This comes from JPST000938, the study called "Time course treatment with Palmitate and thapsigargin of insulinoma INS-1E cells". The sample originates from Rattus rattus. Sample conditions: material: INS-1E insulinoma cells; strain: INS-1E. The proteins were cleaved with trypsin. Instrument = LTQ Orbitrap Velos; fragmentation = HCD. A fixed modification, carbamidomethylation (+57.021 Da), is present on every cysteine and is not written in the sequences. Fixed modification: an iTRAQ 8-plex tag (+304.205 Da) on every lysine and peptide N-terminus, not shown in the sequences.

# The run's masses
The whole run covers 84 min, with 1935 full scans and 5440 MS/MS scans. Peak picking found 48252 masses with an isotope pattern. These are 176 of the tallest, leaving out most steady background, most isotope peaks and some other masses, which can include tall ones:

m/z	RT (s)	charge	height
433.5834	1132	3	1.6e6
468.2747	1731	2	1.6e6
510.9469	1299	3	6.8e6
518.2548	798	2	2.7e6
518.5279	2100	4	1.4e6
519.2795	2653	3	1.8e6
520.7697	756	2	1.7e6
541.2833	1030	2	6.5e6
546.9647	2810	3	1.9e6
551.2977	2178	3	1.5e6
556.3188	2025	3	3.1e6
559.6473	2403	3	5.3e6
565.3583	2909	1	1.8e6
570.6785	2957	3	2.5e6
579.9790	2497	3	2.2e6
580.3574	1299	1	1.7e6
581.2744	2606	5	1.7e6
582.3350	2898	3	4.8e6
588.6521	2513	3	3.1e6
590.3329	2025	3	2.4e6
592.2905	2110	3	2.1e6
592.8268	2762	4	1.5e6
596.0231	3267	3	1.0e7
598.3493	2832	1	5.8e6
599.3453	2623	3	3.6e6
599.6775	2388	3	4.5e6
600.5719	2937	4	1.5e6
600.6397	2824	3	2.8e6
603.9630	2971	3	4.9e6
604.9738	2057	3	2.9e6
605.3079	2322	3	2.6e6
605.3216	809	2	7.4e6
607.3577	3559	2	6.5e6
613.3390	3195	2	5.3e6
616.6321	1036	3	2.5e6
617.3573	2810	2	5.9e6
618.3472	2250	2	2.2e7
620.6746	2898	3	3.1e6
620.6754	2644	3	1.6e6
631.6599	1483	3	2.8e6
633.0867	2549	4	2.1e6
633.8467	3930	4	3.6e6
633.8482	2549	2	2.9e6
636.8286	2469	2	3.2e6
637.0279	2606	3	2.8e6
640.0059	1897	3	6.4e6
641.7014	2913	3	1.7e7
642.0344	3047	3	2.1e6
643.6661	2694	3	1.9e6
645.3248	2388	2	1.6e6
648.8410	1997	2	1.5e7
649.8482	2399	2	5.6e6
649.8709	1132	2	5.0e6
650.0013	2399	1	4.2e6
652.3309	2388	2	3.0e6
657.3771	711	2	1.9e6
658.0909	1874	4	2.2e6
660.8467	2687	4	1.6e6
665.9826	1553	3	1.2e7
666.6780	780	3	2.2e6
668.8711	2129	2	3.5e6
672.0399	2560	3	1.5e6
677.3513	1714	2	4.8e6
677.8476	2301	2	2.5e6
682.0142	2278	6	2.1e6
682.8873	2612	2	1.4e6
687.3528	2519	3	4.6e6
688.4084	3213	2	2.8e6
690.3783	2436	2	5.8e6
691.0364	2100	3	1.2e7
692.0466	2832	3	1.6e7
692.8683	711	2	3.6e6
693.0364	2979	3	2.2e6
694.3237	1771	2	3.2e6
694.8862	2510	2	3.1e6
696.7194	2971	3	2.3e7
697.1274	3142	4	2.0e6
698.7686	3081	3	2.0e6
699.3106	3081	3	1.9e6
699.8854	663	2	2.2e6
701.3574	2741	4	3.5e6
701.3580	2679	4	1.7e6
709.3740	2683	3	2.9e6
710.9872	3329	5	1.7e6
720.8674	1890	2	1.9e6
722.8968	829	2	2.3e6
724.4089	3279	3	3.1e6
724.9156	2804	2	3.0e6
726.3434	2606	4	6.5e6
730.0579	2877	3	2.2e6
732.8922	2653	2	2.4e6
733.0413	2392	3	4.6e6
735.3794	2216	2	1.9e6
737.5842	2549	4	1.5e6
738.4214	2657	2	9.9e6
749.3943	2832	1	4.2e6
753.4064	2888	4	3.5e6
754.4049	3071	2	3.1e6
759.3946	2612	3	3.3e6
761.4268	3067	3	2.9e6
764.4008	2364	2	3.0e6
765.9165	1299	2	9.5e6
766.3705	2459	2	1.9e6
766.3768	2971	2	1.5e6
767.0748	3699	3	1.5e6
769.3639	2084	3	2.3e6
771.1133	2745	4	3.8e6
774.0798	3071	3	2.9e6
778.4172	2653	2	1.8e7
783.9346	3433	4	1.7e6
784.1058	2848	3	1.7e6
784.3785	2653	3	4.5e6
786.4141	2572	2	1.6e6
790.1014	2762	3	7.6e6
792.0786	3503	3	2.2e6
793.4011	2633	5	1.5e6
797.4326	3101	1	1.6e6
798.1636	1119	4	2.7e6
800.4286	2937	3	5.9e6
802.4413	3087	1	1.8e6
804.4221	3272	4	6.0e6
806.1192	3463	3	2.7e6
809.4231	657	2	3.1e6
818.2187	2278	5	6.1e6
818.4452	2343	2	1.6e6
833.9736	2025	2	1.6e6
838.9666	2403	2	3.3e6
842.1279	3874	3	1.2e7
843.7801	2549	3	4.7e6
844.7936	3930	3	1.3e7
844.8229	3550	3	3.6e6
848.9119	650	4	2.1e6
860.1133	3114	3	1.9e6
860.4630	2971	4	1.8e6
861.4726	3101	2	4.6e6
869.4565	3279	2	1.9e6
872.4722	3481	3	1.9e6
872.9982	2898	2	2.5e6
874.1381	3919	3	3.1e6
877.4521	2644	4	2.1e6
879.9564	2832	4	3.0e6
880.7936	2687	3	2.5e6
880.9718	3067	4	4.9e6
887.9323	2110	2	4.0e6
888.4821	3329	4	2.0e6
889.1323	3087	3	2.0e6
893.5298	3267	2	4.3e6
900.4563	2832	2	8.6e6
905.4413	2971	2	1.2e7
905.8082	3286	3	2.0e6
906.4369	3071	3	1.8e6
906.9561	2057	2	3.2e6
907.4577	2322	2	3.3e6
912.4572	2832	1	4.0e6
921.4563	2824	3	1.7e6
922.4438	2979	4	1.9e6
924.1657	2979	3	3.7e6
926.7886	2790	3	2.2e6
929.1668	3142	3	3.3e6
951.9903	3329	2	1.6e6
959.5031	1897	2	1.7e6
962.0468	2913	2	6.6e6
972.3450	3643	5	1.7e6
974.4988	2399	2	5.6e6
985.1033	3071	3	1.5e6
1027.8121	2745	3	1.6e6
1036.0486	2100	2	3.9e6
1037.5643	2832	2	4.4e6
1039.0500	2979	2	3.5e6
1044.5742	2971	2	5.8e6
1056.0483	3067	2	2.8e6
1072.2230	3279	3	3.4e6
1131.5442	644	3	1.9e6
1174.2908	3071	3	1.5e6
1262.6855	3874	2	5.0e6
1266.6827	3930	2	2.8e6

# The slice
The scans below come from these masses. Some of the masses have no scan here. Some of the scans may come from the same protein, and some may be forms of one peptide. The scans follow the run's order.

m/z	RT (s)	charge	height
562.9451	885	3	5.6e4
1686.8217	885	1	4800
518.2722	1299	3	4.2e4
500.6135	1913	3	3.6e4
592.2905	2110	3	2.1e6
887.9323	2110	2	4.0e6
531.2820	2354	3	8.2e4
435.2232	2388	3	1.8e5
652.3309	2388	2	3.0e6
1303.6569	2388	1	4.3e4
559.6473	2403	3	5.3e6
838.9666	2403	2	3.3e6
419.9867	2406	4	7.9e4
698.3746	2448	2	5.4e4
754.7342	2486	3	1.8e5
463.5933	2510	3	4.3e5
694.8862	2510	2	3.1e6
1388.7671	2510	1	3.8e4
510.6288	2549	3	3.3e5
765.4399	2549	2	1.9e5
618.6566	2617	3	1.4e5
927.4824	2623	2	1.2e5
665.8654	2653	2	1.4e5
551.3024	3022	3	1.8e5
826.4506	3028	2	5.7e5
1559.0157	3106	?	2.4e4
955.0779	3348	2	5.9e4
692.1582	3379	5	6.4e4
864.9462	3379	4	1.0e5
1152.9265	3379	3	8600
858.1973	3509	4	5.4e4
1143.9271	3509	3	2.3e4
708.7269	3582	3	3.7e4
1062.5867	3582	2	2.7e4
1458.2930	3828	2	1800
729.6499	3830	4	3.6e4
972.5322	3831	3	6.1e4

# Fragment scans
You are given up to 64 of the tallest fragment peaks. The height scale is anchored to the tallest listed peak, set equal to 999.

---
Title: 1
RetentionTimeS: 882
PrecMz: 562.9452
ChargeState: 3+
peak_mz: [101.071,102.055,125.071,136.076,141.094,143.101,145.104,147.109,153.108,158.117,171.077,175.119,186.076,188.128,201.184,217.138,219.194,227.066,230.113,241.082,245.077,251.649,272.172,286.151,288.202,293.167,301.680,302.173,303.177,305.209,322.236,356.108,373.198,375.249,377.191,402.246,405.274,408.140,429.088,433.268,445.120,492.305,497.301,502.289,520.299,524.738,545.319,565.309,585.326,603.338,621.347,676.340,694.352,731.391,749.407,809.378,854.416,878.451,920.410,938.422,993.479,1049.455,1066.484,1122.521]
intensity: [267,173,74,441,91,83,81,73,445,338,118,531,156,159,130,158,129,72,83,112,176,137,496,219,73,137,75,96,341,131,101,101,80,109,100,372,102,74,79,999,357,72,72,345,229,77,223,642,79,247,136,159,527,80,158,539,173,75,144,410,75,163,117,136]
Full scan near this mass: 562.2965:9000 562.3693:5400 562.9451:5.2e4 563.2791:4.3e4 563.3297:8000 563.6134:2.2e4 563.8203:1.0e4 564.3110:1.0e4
Ranking:
* QSTQEDEYVQR, near certain, 99%
Annotation: 433.268 [b1]; 565.309 [y4]; 809.378 [y6]; 175.119 [y1]; 694.352 [y5]; 136.076 [imm(Y)]; 938.422 [y7]; 402.246 [y3]; 502.289 [b2-H2O]; 303.177 [y2]; 101.071 [imm(Q)]; 603.338 [b3-H2O]; 520.299 [b2]; 286.151 [y2-NH3]; 245.077 [int. ED]; 102.055 [imm(E)]; 1049.455 [y8-NH3]; 676.340 [y5-H2O]; 749.407 [b4]; 920.410 [y7-H2O]; 621.347 [b3]; 1122.521 [b7]; 305.209 [cleaved tag]; 1066.484 [y8]; 405.274 [a1]; 230.113 [int. TQ]; 731.391 [b4-H2O]; 524.738 [y8-H2O²⁺]; 993.479 [b6]; 878.451 [b5]; 408.140 [int. DEY]; 492.305 [a2]; 227.066 [int. ED-H2O]

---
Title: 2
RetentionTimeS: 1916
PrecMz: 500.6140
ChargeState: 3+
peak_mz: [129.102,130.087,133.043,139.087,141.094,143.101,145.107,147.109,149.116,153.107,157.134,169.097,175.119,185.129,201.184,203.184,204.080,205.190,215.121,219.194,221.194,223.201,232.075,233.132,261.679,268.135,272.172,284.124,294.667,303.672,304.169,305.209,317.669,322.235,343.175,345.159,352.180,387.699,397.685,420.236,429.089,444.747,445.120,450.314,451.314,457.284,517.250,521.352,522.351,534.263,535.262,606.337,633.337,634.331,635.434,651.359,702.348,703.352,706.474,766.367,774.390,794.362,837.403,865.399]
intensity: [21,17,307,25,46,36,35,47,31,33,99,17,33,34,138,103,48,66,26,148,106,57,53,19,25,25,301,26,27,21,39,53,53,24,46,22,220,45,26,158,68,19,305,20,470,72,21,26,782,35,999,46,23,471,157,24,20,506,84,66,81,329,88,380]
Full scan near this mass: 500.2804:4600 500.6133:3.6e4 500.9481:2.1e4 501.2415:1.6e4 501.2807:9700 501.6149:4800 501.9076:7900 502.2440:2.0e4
Ranking:
* DDVCAIAK, near certain, 99%
Annotation: 535.262 [b2]; 522.351 [y2]; 634.331 [b3]; 451.314 [y1]; 865.399 [b5]; 794.362 [b4]; 133.043 [imm(C(cam))]; 420.236 [b1]; 635.434 [y3]; 157.134 [int. AI-CO]; 837.403 [a5]; 706.474 [y4]; 766.367 [a4]; 232.075 [int. CA]; 305.209 [cleaved tag]; 204.080 [int. CA-CO]; 606.337 [a3]; 185.129 [int. AI]; 261.679 [y2²⁺]; 345.159 [int. CAI]; 517.250 [b2-H2O]

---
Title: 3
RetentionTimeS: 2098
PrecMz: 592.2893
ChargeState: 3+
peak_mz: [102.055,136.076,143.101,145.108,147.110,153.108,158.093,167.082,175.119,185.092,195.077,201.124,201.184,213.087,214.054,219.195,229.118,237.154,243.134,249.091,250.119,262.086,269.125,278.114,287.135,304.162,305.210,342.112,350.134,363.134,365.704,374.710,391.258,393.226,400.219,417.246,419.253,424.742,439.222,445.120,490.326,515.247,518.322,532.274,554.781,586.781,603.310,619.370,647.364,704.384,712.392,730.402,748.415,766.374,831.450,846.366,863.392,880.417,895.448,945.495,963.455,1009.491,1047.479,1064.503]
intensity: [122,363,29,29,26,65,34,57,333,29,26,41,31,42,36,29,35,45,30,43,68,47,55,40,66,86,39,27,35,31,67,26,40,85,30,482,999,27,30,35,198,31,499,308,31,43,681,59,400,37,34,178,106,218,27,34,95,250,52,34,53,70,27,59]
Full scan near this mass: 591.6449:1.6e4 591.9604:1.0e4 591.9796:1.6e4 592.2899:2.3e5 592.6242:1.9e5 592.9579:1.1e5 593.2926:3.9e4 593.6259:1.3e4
Ranking:
* NVETM(+15.99)NYADIER, near certain, 99%
Annotation: 419.253 [b1]; 603.310 [y5]; 518.322 [b2]; 417.246 [y3]; 647.364 [b3]; 136.076 [imm(Y)]; 175.119 [y1]; 532.274 [y4]; 880.417 [y7]; 766.374 [y6]; 490.326 [a2]; 730.402 [b4-H2O]; 102.055 [imm(E)]; 748.415 [b4]; 863.392 [y7-NH3]; 304.162 [y2]; 1009.491 [b6]; 250.119 [int. NY-CO]; 287.135 [y2-NH3]; 1064.503 [y9-CH4SO]; 619.370 [a3]; 963.455 [y8-CH4SO]; 895.448 [b5]; 262.086 [int. M(+15.99)N]; 249.091 [int. TM(+15.99)]; 201.124 [int. VE-CO]; 391.258 [a1]; 278.114 [int. NY]; 305.210 [cleaved tag]; 229.118 [int. VE]; 350.134 [int. YAD]; 945.495 [b6-CH4SO]; 158.093 [y1-NH3]; 515.247 [y4-NH3]; 363.134 [int. TM(+15.99)N]; 400.219 [y3-NH3]; 243.134 [int. IE]; 831.450 [b5-CH4SO]

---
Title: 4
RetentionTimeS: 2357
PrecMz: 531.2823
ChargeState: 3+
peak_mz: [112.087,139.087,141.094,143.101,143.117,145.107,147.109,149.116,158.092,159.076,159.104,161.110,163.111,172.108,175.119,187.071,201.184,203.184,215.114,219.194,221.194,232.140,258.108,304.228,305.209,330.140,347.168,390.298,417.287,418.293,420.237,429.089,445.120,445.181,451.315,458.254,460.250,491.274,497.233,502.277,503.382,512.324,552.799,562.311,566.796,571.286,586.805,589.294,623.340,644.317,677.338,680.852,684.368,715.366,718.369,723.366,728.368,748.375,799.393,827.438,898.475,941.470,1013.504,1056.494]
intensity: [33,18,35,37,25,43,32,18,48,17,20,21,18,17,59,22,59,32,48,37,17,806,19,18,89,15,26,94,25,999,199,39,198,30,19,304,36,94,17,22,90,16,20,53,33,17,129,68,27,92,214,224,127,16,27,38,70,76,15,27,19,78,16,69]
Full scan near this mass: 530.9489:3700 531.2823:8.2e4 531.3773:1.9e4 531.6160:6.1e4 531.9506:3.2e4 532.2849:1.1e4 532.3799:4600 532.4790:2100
Ranking:
* DAADAVRELDGR, near certain, 99%
Annotation: 232.140 [y2]; 458.254 [y8²⁺]; 680.852 [b10²⁺]; 677.338 [b4]; 420.237 [b1]; 586.805 [y11²⁺]; 491.274 [b2]; 305.209 [cleaved tag]; 748.375 [b5]; 728.368 [y6-NH3]; 589.294 [y5]; 175.119 [y1]; 562.311 [b3]; 215.114 [y2-NH3]; 158.092 [y1-NH3]; 460.250 [y4]; 112.087 [imm(R-NH3)]; 566.796 [b8²⁺]; 827.438 [y7-NH3]; 623.340 [b9²⁺]; 347.168 [y3]; 187.071 [int. AD]; 502.277 [b7²⁺]; 898.475 [y8-NH3]; 258.108 [int. AAD]; 571.286 [y5-H2O]; 159.076 [int. AD-CO]; 1013.504 [y9-NH3]; 330.140 [y3-NH3]

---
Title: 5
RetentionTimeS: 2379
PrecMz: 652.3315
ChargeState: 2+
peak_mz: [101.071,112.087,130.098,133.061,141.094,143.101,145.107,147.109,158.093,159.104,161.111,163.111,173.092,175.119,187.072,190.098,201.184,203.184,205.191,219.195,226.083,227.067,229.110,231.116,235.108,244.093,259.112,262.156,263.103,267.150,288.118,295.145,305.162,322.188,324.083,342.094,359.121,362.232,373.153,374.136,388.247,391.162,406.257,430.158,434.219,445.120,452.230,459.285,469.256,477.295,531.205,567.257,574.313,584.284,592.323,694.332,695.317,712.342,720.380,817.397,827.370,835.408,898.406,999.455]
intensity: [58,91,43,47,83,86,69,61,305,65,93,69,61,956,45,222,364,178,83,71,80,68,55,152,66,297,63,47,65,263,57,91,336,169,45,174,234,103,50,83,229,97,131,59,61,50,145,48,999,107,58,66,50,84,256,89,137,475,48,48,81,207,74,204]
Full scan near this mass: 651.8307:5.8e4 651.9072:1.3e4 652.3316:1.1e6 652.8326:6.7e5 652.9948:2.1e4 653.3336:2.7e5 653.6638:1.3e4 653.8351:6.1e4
Ranking:
* TADQDFFR, near certain, 99%
Annotation: 469.256 [y3]; 175.119 [y1]; 712.342 [y5]; 305.162 [y2-NH3]; 158.093 [y1-NH3]; 244.093 [int. DQ]; 267.150 [int. FF-CO]; 592.323 [b3]; 359.121 [int. DQD]; 835.408 [b5]; 322.188 [y2]; 452.230 [y3-NH3]; 695.317 [y5-NH3]; 406.257 [b1]; 477.295 [b2]; 391.162 [int. QDF]; 295.145 [int. FF]; 112.087 [imm(R-NH3)]; 694.332 [y5-H2O]; 584.284 [y4]; 827.370 [y6]; 898.406 [y7]; 235.108 [int. DF-CO]; 567.257 [y4-NH3]; 263.103 [int. DF]; 430.158 [int. ADQD]; 101.071 [imm(Q)]; 574.313 [b3-H2O]; 459.285 [b2-H2O]; 720.380 [b4]; 817.397 [b5-H2O]; 187.072 [int. AD]

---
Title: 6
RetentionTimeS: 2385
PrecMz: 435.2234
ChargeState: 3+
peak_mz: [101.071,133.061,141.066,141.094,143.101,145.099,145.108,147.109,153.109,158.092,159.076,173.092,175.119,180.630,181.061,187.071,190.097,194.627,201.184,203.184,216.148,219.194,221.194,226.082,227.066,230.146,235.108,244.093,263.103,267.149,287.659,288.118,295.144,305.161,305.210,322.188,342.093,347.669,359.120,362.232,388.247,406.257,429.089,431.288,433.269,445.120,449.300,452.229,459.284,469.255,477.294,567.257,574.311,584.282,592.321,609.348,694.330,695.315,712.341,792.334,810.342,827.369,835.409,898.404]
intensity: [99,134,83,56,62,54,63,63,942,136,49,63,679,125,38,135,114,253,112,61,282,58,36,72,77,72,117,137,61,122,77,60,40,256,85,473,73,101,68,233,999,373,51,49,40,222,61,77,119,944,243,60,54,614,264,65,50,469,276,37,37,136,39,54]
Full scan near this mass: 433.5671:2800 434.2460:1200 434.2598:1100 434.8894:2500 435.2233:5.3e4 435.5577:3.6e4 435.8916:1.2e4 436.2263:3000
Same neutral mass as scan 5, at another charge and at about the same time. The peaks in common include scan 5's b5, y1, y2, y3, y4, y5, y6 and y7.
Ranking:
* TADQDFFR, near certain, 99%
Annotation: 469.255 [y3]; 175.119 [y1]; 584.282 [y4]; 322.188 [y2]; 695.315 [y5-NH3]; 406.257 [b1]; 712.341 [y5]; 592.321 [b3]; 305.161 [y2-NH3]; 477.294 [b2]; 244.093 [int. DQ]; 827.369 [y6]; 158.092 [y1-NH3]; 187.071 [int. AD]; 267.149 [int. FF-CO]; 459.284 [b2-H2O]; 235.108 [int. DF-CO]; 347.669 [y5-H2O²⁺]; 101.071 [imm(Q)]; 305.210 [cleaved tag]; 452.229 [y3-NH3]; 359.120 [int. DQD]; 449.300 [a2]; 263.103 [int. DF]; 567.257 [y4-NH3]; 898.404 [y7]; 574.311 [b3-H2O]; 694.330 [y5-H2O]; 159.076 [int. AD-CO]; 295.144 [int. FF]; 835.409 [b5]; 810.342 [y6-NH3]

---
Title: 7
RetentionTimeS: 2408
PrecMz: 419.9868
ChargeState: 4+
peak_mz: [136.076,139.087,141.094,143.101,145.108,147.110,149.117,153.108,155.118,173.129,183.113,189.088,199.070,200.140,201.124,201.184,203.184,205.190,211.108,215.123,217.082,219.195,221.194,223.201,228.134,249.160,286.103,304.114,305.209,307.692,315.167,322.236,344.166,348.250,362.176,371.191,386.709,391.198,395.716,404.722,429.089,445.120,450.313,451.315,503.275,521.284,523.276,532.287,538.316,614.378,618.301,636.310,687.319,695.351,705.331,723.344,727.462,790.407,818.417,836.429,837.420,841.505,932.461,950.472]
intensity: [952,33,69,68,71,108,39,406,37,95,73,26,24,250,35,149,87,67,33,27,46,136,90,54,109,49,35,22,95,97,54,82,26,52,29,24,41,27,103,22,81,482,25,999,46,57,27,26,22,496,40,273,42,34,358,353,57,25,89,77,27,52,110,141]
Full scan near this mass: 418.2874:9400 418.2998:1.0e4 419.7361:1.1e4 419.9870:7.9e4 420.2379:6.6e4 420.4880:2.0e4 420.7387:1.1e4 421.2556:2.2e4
Ranking:
* DTDSINLYK, near certain, 99%
Annotation: 451.315 [y1]; 136.076 [imm(Y)]; 614.378 [y2]; 705.331 [b4-H2O]; 723.344 [b4]; 636.310 [b3]; 200.140 [int. IN-CO]; 950.472 [b6]; 932.461 [b6-H2O]; 228.134 [int. IN]; 307.692 [y2²⁺]; 173.129 [int. SI-CO]; 305.209 [cleaved tag]; 818.417 [b5-H2O]; 836.429 [b5]; 183.113 [int. SI-H2O]; 521.284 [b2]; 727.462 [y3]; 315.167 [int. SIN]; 841.505 [y4]; 503.275 [b2-H2O]; 217.082 [int. TD]; 618.301 [b3-H2O]; 286.103 [int. TDS-H2O]; 201.124 [int. SI]; 695.351 [a4]; 837.420 [b5+i]; 391.198 [int. NLY]; 189.088 [int. TD-CO]; 199.070 [int. TD-H2O]; 304.114 [int. TDS]

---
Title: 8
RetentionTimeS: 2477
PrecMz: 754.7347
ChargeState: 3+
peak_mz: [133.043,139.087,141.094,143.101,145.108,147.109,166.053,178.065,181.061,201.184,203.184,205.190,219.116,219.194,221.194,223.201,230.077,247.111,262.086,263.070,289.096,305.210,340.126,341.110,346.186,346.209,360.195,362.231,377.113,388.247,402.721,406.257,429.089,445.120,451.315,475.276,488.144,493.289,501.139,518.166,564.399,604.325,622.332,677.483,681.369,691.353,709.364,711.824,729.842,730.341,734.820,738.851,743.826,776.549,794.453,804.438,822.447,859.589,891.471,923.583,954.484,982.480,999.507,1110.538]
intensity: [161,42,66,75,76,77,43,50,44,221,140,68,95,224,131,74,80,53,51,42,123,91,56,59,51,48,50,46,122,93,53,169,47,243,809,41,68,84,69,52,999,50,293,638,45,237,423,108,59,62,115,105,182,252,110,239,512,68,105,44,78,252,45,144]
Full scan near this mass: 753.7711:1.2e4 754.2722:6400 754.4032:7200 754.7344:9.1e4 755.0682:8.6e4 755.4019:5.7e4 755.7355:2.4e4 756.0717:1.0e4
Ranking:
* TSESLCQNN(+0.98)M(+15.99)VILK, toss-up, 45%
* TSESLCQN(+0.98)NM(+15.99)VILK, toss-up, 40%
Annotation, assuming the first: 564.399 [y2]; 451.315 [y1]; 677.483 [y3]; 822.447 [b5]; 709.364 [b4]; 622.332 [b3]; 776.549 [y4]; 982.480 [b6]; 804.438 [b5-H2O]; 691.353 [b4-H2O]; 406.257 [b1]; 133.043 [imm(C(cam))]; 1110.538 [b7]; 289.096 [int. CQ]; 377.113 [int. NN(+0.98)M(+15.99)]; 794.453 [a5]; 219.116 [int. M(+15.99)V-CO]; 305.210 [cleaved tag]; 493.289 [b2]; 230.077 [int. NN(+0.98)]; 954.484 [a6]; 859.589 [y5-CH4SO]; 247.111 [int. M(+15.99)V]; 518.166 [int. CQNN(+0.98)]; 604.325 [b3-H2O]; 360.195 [int. M(+15.99)VI]; 681.369 [a4]; 923.583 [y5]; 263.070 [int. N(+0.98)M(+15.99)]; 475.276 [b2-H2O]

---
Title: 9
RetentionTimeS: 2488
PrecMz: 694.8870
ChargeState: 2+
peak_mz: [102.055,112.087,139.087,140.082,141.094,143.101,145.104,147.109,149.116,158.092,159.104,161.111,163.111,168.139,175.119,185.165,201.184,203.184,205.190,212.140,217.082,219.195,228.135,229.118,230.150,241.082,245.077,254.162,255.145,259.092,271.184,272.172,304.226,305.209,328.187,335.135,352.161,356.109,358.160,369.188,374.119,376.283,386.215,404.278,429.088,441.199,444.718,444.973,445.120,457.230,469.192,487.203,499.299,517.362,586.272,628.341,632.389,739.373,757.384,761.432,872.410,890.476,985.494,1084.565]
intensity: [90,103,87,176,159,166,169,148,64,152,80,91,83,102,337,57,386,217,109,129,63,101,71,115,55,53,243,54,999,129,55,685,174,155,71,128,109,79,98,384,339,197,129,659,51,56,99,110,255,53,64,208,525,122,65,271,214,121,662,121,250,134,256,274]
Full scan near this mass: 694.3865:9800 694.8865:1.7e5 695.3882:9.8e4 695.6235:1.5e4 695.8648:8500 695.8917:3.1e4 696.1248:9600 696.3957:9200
Ranking:
* VIDEELNPR, near certain, 99%
Annotation: 255.145 [y2-NH3]; 272.172 [y2]; 757.384 [y6]; 404.278 [b1]; 499.299 [y4]; 369.188 [y3-NH3]; 374.119 [int. DEE]; 175.119 [y1]; 628.341 [y5]; 985.494 [y8]; 872.410 [y7]; 245.077 [int. DE]; 632.389 [b3]; 487.203 [int. IDEE]; 376.283 [a1]; 305.209 [cleaved tag]; 158.092 [y1-NH3]; 890.476 [b5]; 259.092 [int. EE]; 386.215 [y3]; 517.362 [b2]; 761.432 [b4]; 739.373 [y6-H2O]; 229.118 [int. ID]; 112.087 [imm(R-NH3)]; 358.160 [int. IDE]; 102.055 [imm(E)]; 356.109 [int. DEE-H2O]; 228.135 [int. LN]; 217.082 [int. DE-CO]; 254.162 [y2-H2O]; 241.082 [int. EE-H2O]

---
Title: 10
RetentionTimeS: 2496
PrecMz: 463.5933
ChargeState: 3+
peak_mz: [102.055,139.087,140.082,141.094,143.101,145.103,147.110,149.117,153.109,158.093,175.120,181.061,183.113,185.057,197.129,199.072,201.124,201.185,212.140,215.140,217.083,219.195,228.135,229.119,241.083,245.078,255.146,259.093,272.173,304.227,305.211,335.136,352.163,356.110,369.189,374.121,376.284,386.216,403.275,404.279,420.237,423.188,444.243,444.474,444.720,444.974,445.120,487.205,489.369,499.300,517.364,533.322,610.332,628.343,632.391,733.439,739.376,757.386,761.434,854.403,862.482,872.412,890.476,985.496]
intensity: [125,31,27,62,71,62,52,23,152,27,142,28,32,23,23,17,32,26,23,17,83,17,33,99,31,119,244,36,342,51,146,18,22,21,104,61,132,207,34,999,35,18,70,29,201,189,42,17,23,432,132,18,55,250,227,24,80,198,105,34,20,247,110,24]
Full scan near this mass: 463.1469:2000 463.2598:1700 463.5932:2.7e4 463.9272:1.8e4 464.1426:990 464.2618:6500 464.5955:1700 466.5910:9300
Same neutral mass as scan 9, in a different charge state and at about the same time. Recurring here: scan 9's y1, y2, y3, y4, y5, y6, y7 and y8.
Ranking:
* VIDEELNPR, near certain, 99%
Annotation: 404.279 [b1]; 499.300 [y4]; 272.173 [y2]; 628.343 [y5]; 872.412 [y7]; 255.146 [y2-NH3]; 632.391 [b3]; 386.216 [y3]; 757.386 [y6]; 305.211 [cleaved tag]; 175.120 [y1]; 376.284 [a1]; 517.364 [b2]; 102.055 [imm(E)]; 245.078 [int. DE]; 890.476 [b5]; 761.434 [b4]; 369.189 [y3-NH3]; 229.119 [int. ID]; 217.083 [int. DE-CO]; 739.376 [y6-H2O]; 374.121 [int. DEE]; 610.332 [y5-H2O]; 259.093 [int. EE]; 854.403 [y7-H2O]; 228.135 [int. LN]; 201.124 [int. ID-CO]; 241.083 [int. EE-H2O]; 158.093 [y1-NH3]; 985.496 [y8]; 733.439 [a4]; 489.369 [a2]; 356.110 [int. DEE-H2O]; 862.482 [a5]; 487.205 [int. IDEE]

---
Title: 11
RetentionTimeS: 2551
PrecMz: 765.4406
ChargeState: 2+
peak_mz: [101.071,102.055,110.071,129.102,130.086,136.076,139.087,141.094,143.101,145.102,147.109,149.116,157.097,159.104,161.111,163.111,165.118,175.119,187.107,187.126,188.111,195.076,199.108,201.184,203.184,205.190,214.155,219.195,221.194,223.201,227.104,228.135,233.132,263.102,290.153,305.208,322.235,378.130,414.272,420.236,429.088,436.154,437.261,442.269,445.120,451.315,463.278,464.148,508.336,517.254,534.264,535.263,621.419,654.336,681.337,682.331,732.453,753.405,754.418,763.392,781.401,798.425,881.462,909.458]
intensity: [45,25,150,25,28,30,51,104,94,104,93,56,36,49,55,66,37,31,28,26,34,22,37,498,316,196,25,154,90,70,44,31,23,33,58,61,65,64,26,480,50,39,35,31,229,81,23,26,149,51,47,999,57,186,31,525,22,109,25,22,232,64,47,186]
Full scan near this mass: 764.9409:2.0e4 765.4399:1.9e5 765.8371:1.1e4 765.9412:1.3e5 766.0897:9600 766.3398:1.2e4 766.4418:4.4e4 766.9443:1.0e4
Ranking:
* DDFVQIGK, near certain, 99%
Annotation: 535.263 [b2]; 682.331 [b3]; 420.236 [b1]; 781.401 [b4]; 654.336 [a3]; 909.458 [b5]; 508.336 [y2]; 753.405 [a4]; 451.315 [y1]; 305.208 [cleaved tag]; 621.419 [y3]; 517.254 [b2-H2O]; 881.462 [a5]; 101.071 [imm(Q)]; 263.102 [int. DF]; 228.135 [int. VQ]; 754.418 [a4+i]; 732.453 [y4-NH3]; 763.392 [b4-H2O]

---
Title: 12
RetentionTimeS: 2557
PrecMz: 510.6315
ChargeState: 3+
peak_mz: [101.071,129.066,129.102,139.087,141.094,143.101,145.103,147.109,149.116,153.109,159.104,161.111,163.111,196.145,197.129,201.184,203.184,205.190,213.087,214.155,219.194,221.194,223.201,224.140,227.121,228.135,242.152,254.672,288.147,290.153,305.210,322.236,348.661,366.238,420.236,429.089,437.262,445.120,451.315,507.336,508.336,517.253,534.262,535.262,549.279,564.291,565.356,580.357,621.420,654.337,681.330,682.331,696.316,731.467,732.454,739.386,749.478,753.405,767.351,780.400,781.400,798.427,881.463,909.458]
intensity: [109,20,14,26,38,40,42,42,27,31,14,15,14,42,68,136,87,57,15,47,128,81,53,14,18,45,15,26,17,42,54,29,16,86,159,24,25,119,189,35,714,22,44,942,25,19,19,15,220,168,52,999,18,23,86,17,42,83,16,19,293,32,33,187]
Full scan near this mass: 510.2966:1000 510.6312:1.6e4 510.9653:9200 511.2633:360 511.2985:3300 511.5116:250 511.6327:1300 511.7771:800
Same neutral mass as scan 11, at another charge and at about the same time. Shared peaks include that scan's b1, b2, b3, b4, b5, y1, y2 and y3.
Ranking:
* DDFVQIGK, near certain, 99%
Annotation: 682.331 [b3]; 535.262 [b2]; 508.336 [y2]; 781.400 [b4]; 621.420 [y3]; 451.315 [y1]; 909.458 [b5]; 654.337 [a3]; 420.236 [b1]; 101.071 [imm(Q)]; 732.454 [y4-NH3]; 753.405 [a4]; 305.210 [cleaved tag]; 214.155 [int. QI-CO]; 228.135 [int. VQ]; 749.478 [y4]; 881.463 [a5]; 254.672 [y2²⁺]; 731.467 [y4-H2O]; 517.253 [b2-H2O]; 242.152 [int. QI]

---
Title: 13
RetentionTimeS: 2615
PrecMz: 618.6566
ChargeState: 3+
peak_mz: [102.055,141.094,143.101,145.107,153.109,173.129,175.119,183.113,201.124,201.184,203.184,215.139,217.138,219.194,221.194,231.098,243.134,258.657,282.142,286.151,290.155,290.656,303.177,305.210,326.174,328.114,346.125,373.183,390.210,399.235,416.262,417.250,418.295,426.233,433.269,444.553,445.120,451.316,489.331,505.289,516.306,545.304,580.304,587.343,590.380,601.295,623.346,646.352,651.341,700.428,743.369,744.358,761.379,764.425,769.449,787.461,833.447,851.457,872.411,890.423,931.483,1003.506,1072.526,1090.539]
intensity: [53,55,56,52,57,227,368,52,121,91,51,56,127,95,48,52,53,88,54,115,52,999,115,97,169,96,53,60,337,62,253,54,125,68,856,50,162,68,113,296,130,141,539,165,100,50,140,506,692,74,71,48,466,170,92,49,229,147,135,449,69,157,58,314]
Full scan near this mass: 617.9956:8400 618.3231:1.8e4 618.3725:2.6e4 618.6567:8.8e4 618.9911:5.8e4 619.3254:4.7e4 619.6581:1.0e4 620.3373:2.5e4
Ranking:
* QM(+15.99)ALSLEDTELQR, near certain, 99%
Annotation: 433.269 [b1]; 651.341 [b3]; 580.304 [b2]; 646.352 [y5]; 761.379 [y6]; 890.423 [y7]; 175.119 [y1]; 1090.539 [y9]; 416.262 [y3]; 833.447 [b5-H2O]; 173.129 [int. LS-CO]; 764.425 [b4]; 587.343 [b3-CH4SO]; 1003.506 [y8]; 851.457 [b5]; 545.304 [y4]; 623.346 [a3]; 872.411 [y7-H2O]; 516.306 [b2-CH4SO]; 201.124 [int. LS]; 286.151 [y2-NH3]; 303.177 [y2]; 305.210 [cleaved tag]; 328.114 [int. EDT-H2O]; 700.428 [b4-CH4SO]; 743.369 [y6-H2O]; 399.235 [y3-NH3]; 1072.526 [y9-H2O]; 215.139 [int. LE-CO]; 346.125 [int. EDT]; 102.055 [imm(E)]; 243.134 [int. LE]; 183.113 [int. LS-H2O]; 231.098 [int. TE]; 787.461 [b5-CH4SO]; 744.358 [y6-NH3]

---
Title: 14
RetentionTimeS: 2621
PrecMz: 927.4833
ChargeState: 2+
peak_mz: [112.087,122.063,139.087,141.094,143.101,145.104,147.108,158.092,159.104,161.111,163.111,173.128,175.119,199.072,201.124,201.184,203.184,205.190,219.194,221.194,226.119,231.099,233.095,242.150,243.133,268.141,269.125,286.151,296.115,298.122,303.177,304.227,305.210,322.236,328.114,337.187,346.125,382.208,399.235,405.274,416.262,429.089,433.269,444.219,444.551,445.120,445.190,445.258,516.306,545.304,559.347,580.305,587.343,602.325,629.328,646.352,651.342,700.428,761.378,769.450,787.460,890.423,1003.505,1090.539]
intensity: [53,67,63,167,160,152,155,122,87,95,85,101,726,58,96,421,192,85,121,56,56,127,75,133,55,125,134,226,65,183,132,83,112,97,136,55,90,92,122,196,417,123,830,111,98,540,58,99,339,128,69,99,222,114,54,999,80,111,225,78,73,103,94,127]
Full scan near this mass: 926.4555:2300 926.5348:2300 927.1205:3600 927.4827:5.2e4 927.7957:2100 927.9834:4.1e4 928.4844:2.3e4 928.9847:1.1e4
Same neutral mass as scan 13, at another charge and at about the same time. The peaks in common include scan 13's y2, y3, y4, y5, y6, y7, y8 and y9.
Ranking:
* QM(+15.99)ALSLEDTELQR, near certain, 99%
Annotation: 646.352 [y5]; 433.269 [b1]; 175.119 [y1]; 416.262 [y3]; 516.306 [b2-CH4SO]; 286.151 [y2-NH3]; 761.378 [y6]; 587.343 [b3-CH4SO]; 405.274 [a1]; 328.114 [int. EDT-H2O]; 242.150 [int. LQ]; 303.177 [y2]; 545.304 [y4]; 231.099 [int. TE]; 1090.539 [y9]; 399.235 [y3-NH3]; 158.092 [y1-NH3]; 305.210 [cleaved tag]; 700.428 [b4-CH4SO]; 890.423 [y7]; 173.128 [int. LS-CO]; 580.305 [b2]; 201.124 [int. LS]; 1003.505 [y8]; 346.125 [int. EDT]; 651.342 [b3]; 787.460 [b5-CH4SO]; 445.190 [int. SLED]; 243.133 [int. LE]; 629.328 [y5-NH3]; 112.087 [imm(R-NH3)]

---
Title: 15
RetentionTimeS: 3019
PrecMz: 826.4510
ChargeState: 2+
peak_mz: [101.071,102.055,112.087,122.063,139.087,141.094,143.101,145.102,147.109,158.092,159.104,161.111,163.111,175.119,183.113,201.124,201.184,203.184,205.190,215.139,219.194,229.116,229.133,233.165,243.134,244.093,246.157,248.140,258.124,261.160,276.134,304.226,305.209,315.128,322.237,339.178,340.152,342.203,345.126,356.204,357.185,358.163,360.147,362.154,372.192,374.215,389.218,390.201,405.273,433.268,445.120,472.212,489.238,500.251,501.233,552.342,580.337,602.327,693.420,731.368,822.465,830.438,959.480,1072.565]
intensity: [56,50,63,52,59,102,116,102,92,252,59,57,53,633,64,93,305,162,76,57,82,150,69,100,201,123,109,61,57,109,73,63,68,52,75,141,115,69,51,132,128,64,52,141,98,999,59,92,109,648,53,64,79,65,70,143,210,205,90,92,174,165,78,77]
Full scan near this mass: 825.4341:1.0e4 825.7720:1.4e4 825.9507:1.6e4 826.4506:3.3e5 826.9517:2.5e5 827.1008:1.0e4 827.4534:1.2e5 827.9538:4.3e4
Ranking:
* QFLEVELDQAR, near certain, 99%
Annotation: 374.215 [y3]; 433.268 [b1]; 175.119 [y1]; 158.092 [y1-NH3]; 580.337 [b2]; 602.327 [y5]; 243.134 [int. LE]; 822.465 [b4]; 830.438 [y7]; 229.116 [int. EV]; 552.342 [a2]; 356.204 [y3-H2O]; 357.185 [y3-NH3]; 244.093 [int. DQ]; 340.152 [int. EVE-H2O]; 261.160 [int. FL]; 246.157 [y2]; 405.273 [a1]; 233.165 [int. FL-CO]; 372.192 [int. FLE-H2O]; 201.124 [int. EV-CO]; 390.201 [int. FLE]; 731.368 [y6]; 693.420 [b3]; 489.238 [y4]; 959.480 [y8]; 1072.565 [y9]; 342.203 [int. LEV]; 305.209 [cleaved tag]; 358.163 [int. EVE]; 472.212 [y4-NH3]; 112.087 [imm(R-NH3)]; 215.139 [int. LE-CO]; 101.071 [imm(Q)]; 315.128 [int. DQA]; 102.055 [imm(E)]

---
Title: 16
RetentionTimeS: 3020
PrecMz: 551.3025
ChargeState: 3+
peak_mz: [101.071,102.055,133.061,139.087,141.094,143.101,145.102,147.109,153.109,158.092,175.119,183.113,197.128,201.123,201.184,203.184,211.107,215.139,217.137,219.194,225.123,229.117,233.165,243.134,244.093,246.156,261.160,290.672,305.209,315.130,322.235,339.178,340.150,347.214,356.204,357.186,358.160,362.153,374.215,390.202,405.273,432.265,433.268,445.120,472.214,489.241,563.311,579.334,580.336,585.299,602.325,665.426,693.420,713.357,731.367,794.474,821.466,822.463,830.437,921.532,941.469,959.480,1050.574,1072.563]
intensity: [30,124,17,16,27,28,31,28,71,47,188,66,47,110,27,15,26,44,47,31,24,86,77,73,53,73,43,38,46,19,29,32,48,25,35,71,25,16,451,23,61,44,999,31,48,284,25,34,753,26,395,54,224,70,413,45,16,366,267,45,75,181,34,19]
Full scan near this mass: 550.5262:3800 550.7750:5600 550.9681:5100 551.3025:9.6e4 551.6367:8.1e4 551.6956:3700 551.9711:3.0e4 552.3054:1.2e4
The same neutral mass as scan 15, in a different charge state and at about the same time. Recurring here: that scan's y2, y3, y4, y5, y6, y7, y8 and y9.
Ranking:
* QFLEVELDQAR, near certain, 99%
Annotation: 433.268 [b1]; 580.336 [b2]; 374.215 [y3]; 731.367 [y6]; 602.325 [y5]; 822.463 [b4]; 489.241 [y4]; 830.437 [y7]; 693.420 [b3]; 175.119 [y1]; 959.480 [y8]; 102.055 [imm(E)]; 201.123 [int. EV-CO]; 229.117 [int. EV]; 233.165 [int. FL-CO]; 941.469 [y8-H2O]; 243.134 [int. LE]; 246.156 [y2]; 357.186 [y3-NH3]; 713.357 [y6-H2O]; 405.273 [a1]; 665.426 [a3]; 244.093 [int. DQ]; 340.150 [int. EVE-H2O]; 472.214 [y4-NH3]; 158.092 [y1-NH3]; 305.209 [cleaved tag]; 921.532 [b5]; 794.474 [a4]; 215.139 [int. LE-CO]; 261.160 [int. FL]; 356.204 [y3-H2O]; 1050.574 [b6]; 101.071 [imm(Q)]; 211.107 [int. EV-H2O]; 585.299 [y5-NH3]; 358.160 [int. EVE]; 563.311 [b2-NH3]; 225.123 [int. LE-H2O]; 390.202 [int. FLE]; 1072.563 [y9]; 315.130 [int. DQA]

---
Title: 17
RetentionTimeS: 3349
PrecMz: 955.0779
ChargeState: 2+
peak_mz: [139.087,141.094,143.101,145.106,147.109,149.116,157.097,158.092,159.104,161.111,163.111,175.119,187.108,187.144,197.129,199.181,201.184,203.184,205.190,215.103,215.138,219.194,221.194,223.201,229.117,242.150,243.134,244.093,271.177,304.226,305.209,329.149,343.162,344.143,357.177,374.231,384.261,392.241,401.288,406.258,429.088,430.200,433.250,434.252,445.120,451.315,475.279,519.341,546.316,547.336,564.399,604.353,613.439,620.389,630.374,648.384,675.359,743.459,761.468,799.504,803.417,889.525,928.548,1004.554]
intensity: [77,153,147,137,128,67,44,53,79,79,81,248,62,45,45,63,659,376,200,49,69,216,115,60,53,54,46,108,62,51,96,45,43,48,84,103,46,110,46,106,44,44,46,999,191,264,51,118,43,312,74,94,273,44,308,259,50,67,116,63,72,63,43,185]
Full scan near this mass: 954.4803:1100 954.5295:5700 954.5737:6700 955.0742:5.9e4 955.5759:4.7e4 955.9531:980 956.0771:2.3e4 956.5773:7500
Ranking:
* ELTLQDVELLK, near certain, 99%
Annotation: 434.252 [b1]; 547.336 [b2]; 630.374 [b3-H2O]; 451.315 [y1]; 648.384 [b3]; 1004.554 [b6]; 519.341 [a2]; 761.468 [b4]; 406.258 [a1]; 305.209 [cleaved tag]; 357.177 [int. LQD]; 564.399 [y2]; 743.459 [b4-H2O]; 889.525 [b5]; 344.143 [int. DVE]; 620.389 [a3]; 343.162 [int. QDV]
Apparently also in the isolation window: SM(+15.99)AEQIEADVILLR (2+), giving 175.119 [y1]; 401.288 [y3]; 613.439 [y5]; 799.504 [y7]; 928.548 [y8]

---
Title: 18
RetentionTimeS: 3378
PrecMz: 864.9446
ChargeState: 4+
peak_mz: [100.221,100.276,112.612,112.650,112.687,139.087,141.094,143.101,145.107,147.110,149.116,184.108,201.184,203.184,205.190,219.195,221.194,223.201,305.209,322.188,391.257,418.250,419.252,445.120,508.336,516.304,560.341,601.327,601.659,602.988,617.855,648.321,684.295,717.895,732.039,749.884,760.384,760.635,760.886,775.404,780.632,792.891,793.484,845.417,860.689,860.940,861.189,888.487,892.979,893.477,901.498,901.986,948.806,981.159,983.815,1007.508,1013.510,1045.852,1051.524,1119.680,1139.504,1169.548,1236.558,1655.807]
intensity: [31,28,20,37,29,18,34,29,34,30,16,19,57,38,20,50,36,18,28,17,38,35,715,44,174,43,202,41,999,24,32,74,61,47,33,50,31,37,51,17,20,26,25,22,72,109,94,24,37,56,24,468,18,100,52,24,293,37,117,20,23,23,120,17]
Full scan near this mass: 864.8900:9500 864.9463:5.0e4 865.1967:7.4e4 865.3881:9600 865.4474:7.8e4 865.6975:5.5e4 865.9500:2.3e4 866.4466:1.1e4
Ranking:
* NPPGFAFVEFEDPRDAEDAVRGLDGK, very likely, 90%
Annotation: 601.659 [y14³⁺]; 419.252 [b1]; 901.986 [y14²⁺]; 1013.510 [y25³⁺]; 560.341 [y8²⁺]; 508.336 [y2]; 860.940 [p-NH3⁴⁺+i]; 981.159 [y24³⁺]; 861.189 [p-NH3⁴⁺+2i]; 860.689 [p-NH3⁴⁺]; 684.295 [int. PRDAED]; 893.477 [y14-NH3²⁺]; 983.815 [b24³⁺]; 760.886 [y25⁴⁺+2i]; 717.895 [y11²⁺]; 516.304 [b2]; 391.257 [a1]; 760.635 [y25⁴⁺+i]; 892.979 [y14-H2O²⁺]; 732.039 [y17³⁺]; 617.855 [y9²⁺]; 760.384 [y25⁴⁺]; 305.209 [cleaved tag]; 888.487 [b6]; 1169.548 [b18²⁺]; 1119.680 [y8]; 948.806 [y23³⁺]; 775.404 [y12²⁺]

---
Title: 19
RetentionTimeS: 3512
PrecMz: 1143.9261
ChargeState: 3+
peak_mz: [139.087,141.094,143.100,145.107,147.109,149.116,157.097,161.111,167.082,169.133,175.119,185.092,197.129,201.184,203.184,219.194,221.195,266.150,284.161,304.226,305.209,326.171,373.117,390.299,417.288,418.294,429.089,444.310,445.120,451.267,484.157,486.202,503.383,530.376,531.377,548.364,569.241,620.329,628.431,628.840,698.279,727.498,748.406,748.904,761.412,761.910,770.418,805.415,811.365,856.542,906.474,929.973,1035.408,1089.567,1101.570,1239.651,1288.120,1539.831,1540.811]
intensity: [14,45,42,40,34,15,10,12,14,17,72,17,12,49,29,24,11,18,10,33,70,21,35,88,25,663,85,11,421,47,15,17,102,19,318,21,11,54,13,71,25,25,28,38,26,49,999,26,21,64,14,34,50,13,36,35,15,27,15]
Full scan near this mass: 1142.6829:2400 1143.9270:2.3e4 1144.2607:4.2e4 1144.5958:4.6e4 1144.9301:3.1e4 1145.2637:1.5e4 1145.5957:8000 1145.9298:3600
Ranking:
* LLPVEPCDLTEGFDPSVPPRTPQEYLR, near certain, 99%
Annotation: 770.418 [y13²⁺]; 418.294 [b1]; 531.377 [b2]; 503.383 [a2]; 390.299 [a1]; 175.119 [y1]; 628.840 [y10²⁺]; 305.209 [cleaved tag]; 856.542 [b5]; 620.329 [y10-NH3²⁺]; 761.910 [y13-NH3²⁺]; 451.267 [y3]; 1101.570 [y19²⁺]; 1239.651 [y10-NH3]; 373.117 [int. PCD]; 929.973 [y16²⁺]; 1539.831 [y13]; 805.415 [y6]; 761.412 [y13-H2O²⁺]; 727.498 [b4]; 698.279 [int. PVEPCD]; 326.171 [int. PVE]; 266.150 [int. PSV-H2O]; 185.092 [int. PS]; 169.133 [int. PV-CO]; 486.202 [int. VEPC]; 1540.811 [y13+i]; 906.474 [y7]; 167.082 [int. PS-H2O]; 628.431 [b3]; 197.129 [int. PV]; 157.097 [int. PS-CO]; 284.161 [int. PSV]

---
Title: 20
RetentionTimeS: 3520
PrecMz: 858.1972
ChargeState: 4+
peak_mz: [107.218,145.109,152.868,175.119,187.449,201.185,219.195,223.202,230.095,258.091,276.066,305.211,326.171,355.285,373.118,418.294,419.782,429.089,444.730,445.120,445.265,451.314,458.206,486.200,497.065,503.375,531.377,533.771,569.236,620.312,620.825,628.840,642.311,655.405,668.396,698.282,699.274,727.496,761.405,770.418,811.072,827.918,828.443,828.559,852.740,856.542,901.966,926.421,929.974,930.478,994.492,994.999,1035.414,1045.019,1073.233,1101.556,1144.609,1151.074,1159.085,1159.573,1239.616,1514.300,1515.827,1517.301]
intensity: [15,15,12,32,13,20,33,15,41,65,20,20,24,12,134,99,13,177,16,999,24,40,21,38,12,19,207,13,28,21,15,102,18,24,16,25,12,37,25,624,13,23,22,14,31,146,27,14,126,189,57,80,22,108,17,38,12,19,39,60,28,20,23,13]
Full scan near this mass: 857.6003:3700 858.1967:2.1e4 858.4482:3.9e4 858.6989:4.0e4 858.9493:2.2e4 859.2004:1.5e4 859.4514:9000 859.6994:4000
Same neutral mass as scan 19, at another charge and at about the same time. The peaks in common include that scan's b2, b4, b5, y1, y10²⁺, y13²⁺, y16²⁺ and y19²⁺.
Ranking:
* LLPVEPCDLTEGFDPSVPPRTPQEYLR, near certain, 99%
Annotation: 770.418 [y13²⁺]; 531.377 [b2]; 930.478 [y16²⁺+i]; 856.542 [b5]; 373.118 [int. PCD]; 929.974 [y16²⁺]; 1045.019 [y18²⁺]; 628.840 [y10²⁺]; 418.294 [b1]; 994.999 [y17²⁺+i]; 258.091 [int. PC]; 1159.573 [y20²⁺+i]; 994.492 [y17²⁺]; 230.095 [int. PC-CO]; 1159.085 [y20²⁺]; 486.200 [int. VEPC]; 1101.556 [y19²⁺]; 727.496 [b4]; 175.119 [y1]; 698.282 [int. PVEPCD]; 761.405 [y13-H2O²⁺]; 326.171 [int. PVE]; 827.918 [y14²⁺]; 620.312 [y16³⁺]; 276.066 [int. CD]; 305.211 [cleaved tag]; 503.375 [a2]; 444.730 [y7-H2O²⁺]; 699.274 [int. PVEPCD+i]

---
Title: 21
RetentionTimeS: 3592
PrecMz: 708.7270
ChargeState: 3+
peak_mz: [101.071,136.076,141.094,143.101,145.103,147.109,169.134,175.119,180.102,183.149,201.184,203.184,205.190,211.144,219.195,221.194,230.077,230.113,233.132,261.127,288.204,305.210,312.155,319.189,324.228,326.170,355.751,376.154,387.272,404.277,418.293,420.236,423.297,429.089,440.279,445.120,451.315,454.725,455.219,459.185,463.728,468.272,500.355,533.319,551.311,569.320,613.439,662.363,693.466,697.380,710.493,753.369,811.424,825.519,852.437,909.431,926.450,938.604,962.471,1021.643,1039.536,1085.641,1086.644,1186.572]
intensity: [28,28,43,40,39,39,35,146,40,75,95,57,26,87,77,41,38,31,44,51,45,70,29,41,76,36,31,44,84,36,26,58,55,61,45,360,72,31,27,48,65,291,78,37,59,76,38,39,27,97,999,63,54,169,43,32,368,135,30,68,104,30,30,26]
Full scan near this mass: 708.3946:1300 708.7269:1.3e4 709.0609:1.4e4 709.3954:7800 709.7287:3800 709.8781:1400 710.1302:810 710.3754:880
Ranking:
* YTQNDLM(+15.99)IDPLIVLR, near certain, 99%
Annotation: 710.493 [y6]; 926.450 [b5]; 468.272 [b1]; 825.519 [y7]; 175.119 [y1]; 938.604 [y8]; 1039.536 [b6]; 697.380 [b3]; 211.144 [int. PL]; 387.272 [y3]; 500.355 [y4]; 569.320 [b2]; 324.228 [int. PLI]; 183.149 [int. PL-CO]; 305.210 [cleaved tag]; 1021.643 [y9-CH4SO]; 551.311 [b2-H2O]; 423.297 [int. PLIV]; 811.424 [b4]; 261.127 [int. LM(+15.99)]; 459.185 [int. TQND]; 288.204 [y2]; 440.279 [a1]; 233.132 [int. LM(+15.99)-CO]; 376.154 [int. DLM(+15.99)]; 613.439 [y5]; 230.077 [int. ND]; 326.170 [int. IDP]; 909.431 [b5-NH3]; 355.751 [y6²⁺]; 230.113 [int. TQ]; 1086.644 [y9+i]; 1085.641 [y9]; 136.076 [imm(Y)]; 101.071 [imm(Q)]; 693.466 [y6-NH3]; 1186.572 [b7]

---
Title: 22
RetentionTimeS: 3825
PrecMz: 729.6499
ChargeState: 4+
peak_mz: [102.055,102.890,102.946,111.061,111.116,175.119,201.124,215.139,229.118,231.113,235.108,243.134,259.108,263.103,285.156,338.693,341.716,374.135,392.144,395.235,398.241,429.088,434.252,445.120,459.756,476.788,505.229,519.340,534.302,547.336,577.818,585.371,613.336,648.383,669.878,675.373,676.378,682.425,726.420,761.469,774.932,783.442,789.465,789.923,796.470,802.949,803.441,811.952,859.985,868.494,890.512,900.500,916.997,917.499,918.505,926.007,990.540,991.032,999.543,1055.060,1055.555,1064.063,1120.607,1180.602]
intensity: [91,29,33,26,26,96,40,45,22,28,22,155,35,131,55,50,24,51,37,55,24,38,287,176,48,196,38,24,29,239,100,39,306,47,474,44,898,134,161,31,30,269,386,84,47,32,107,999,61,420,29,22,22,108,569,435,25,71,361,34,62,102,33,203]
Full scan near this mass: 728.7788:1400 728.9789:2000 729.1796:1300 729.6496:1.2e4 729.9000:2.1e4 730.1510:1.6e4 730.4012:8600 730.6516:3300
Ranking:
* ELELEFDLGNLLASDRNPPTVLR, near certain, 99%
Annotation: 811.952 [y15²⁺]; 676.378 [b3]; 918.505 [b5]; 669.878 [y12²⁺]; 926.007 [y17²⁺]; 868.494 [y16²⁺]; 789.465 [b4]; 999.543 [y18²⁺]; 613.336 [y11²⁺]; 434.252 [b1]; 783.442 [y14²⁺]; 547.336 [b2]; 1180.602 [b7]; 476.788 [y8²⁺]; 726.420 [y13²⁺]; 243.134 [int. LE]; 682.425 [y6]; 263.103 [int. FD]; 917.499 [y17-NH3²⁺]; 803.441 [y15-NH3²⁺]; 1064.063 [y19²⁺]; 577.818 [y10²⁺]; 175.119 [y1]; 102.055 [imm(E)]; 991.032 [y18-NH3²⁺]; 1055.555 [y19-NH3²⁺]; 859.985 [y16-NH3²⁺]; 285.156 [int. LGN]; 395.235 [int. PPTV]; 374.135 [int. EFD-H2O]; 796.470 [y7]; 648.383 [a3]; 215.139 [int. LE-CO]; 201.124 [int. TV]; 585.371 [y5]; 505.229 [int. LEFD]; 392.144 [int. EFD]; 1055.060 [y19-H2O²⁺]; 1120.607 [y20²⁺]; 802.949 [y15-H2O²⁺]; 761.469 [a4]; 774.932 [y14-NH3²⁺]; 890.512 [a5]; 534.302 [y9²⁺]; 990.540 [y18-H2O²⁺]; 398.241 [int. LGNL]; 341.716 [y6²⁺]; 519.340 [a2]; 235.108 [int. FD-CO]; 900.500 [b5-H2O]; 916.997 [y17-H2O²⁺]; 229.118 [int. DL]

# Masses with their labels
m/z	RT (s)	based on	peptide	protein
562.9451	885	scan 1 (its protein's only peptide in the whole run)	QSTQEDEYVQR	Ralgapa2 (rests on one peptide)
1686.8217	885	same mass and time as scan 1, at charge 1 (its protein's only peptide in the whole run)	QSTQEDEYVQR	Ralgapa2 (rests on one peptide)
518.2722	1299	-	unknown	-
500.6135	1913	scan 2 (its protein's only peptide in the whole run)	DDVCAIAK	Ctbs (rests on one peptide)
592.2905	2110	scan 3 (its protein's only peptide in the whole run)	NVETM(+15.99)NYADIER	Dlst (rests on one peptide)
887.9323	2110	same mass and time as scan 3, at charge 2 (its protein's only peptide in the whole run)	NVETM(+15.99)NYADIER	Dlst (rests on one peptide)
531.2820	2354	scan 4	DAADAVRELDGR	Srsf3
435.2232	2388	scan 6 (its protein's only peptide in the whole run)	TADQDFFR	Map1a (rests on one peptide)
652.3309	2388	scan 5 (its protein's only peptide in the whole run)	TADQDFFR	Map1a (rests on one peptide)
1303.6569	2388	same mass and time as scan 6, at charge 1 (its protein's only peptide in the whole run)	TADQDFFR	Map1a (rests on one peptide)
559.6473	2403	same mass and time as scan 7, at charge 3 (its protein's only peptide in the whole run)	DTDSINLYK	Xpo1 (rests on one peptide)
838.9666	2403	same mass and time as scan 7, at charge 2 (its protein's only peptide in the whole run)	DTDSINLYK	Xpo1 (rests on one peptide)
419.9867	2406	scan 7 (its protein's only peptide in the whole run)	DTDSINLYK	Xpo1 (rests on one peptide)
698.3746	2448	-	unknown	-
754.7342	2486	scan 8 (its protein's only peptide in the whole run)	TSESLCQNN(+0.98)M(+15.99)VILK (uncertain)	Xpo1 (rests on one peptide)
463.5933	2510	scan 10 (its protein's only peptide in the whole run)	VIDEELNPR	Esyt1 (rests on one peptide)
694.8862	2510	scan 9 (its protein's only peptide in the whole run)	VIDEELNPR	Esyt1 (rests on one peptide)
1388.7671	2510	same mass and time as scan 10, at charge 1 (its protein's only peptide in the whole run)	VIDEELNPR	Esyt1 (rests on one peptide)
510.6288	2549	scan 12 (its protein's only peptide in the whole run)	DDFVQIGK	Nup210 (rests on one peptide)
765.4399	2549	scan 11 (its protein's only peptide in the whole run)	DDFVQIGK	Nup210 (rests on one peptide)
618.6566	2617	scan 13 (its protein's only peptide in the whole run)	QM(+15.99)ALSLEDTELQR	Rtkn (rests on one peptide)
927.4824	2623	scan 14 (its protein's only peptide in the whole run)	QM(+15.99)ALSLEDTELQR	Rtkn (rests on one peptide)
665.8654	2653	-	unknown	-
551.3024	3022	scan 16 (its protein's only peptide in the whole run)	QFLEVELDQAR	Numa1 (rests on one peptide)
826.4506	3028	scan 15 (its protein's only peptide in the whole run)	QFLEVELDQAR	Numa1 (rests on one peptide)
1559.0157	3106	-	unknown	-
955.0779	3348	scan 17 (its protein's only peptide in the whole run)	ELTLQDVELLK	Trim32 (rests on one peptide)
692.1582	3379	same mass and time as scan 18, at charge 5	NPPGFAFVEFEDPRDAEDAVRGLDGK	a variant or close relative of Srsf3
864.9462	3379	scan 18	NPPGFAFVEFEDPRDAEDAVRGLDGK	a variant or close relative of Srsf3
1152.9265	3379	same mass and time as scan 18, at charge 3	NPPGFAFVEFEDPRDAEDAVRGLDGK	a variant or close relative of Srsf3
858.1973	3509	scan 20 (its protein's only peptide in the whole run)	LLPVEPCDLTEGFDPSVPPRTPQEYLR	Gemin2 (rests on one peptide)
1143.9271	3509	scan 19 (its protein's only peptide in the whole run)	LLPVEPCDLTEGFDPSVPPRTPQEYLR	Gemin2 (rests on one peptide)
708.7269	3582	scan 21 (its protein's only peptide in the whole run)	YTQNDLM(+15.99)IDPLIVLR	Ints2 (rests on one peptide)
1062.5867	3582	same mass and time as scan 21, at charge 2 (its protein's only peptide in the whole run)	YTQNDLM(+15.99)IDPLIVLR	Ints2 (rests on one peptide)
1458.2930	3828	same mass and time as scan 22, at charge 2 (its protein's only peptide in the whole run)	ELELEFDLGNLLASDRNPPTVLR	Rrs1 (rests on one peptide)
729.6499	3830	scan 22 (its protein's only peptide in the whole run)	ELELEFDLGNLLASDRNPPTVLR	Rrs1 (rests on one peptide)
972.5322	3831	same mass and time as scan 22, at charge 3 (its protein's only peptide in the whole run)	ELELEFDLGNLLASDRNPPTVLR	Rrs1 (rests on one peptide)

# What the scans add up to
- Scans 4 and 18: 2 peptides of Serine/arginine-rich splicing factor 3 (Srsf3, Q0ZFS8, Rattus norvegicus) or of its close relatives.
- Scans 7 and 8: 2 peptides of Exportin-1 (Xpo1, Q80U96, Rattus norvegicus). These scans cover residues 159-172 and 447-455 of its 1071 residues.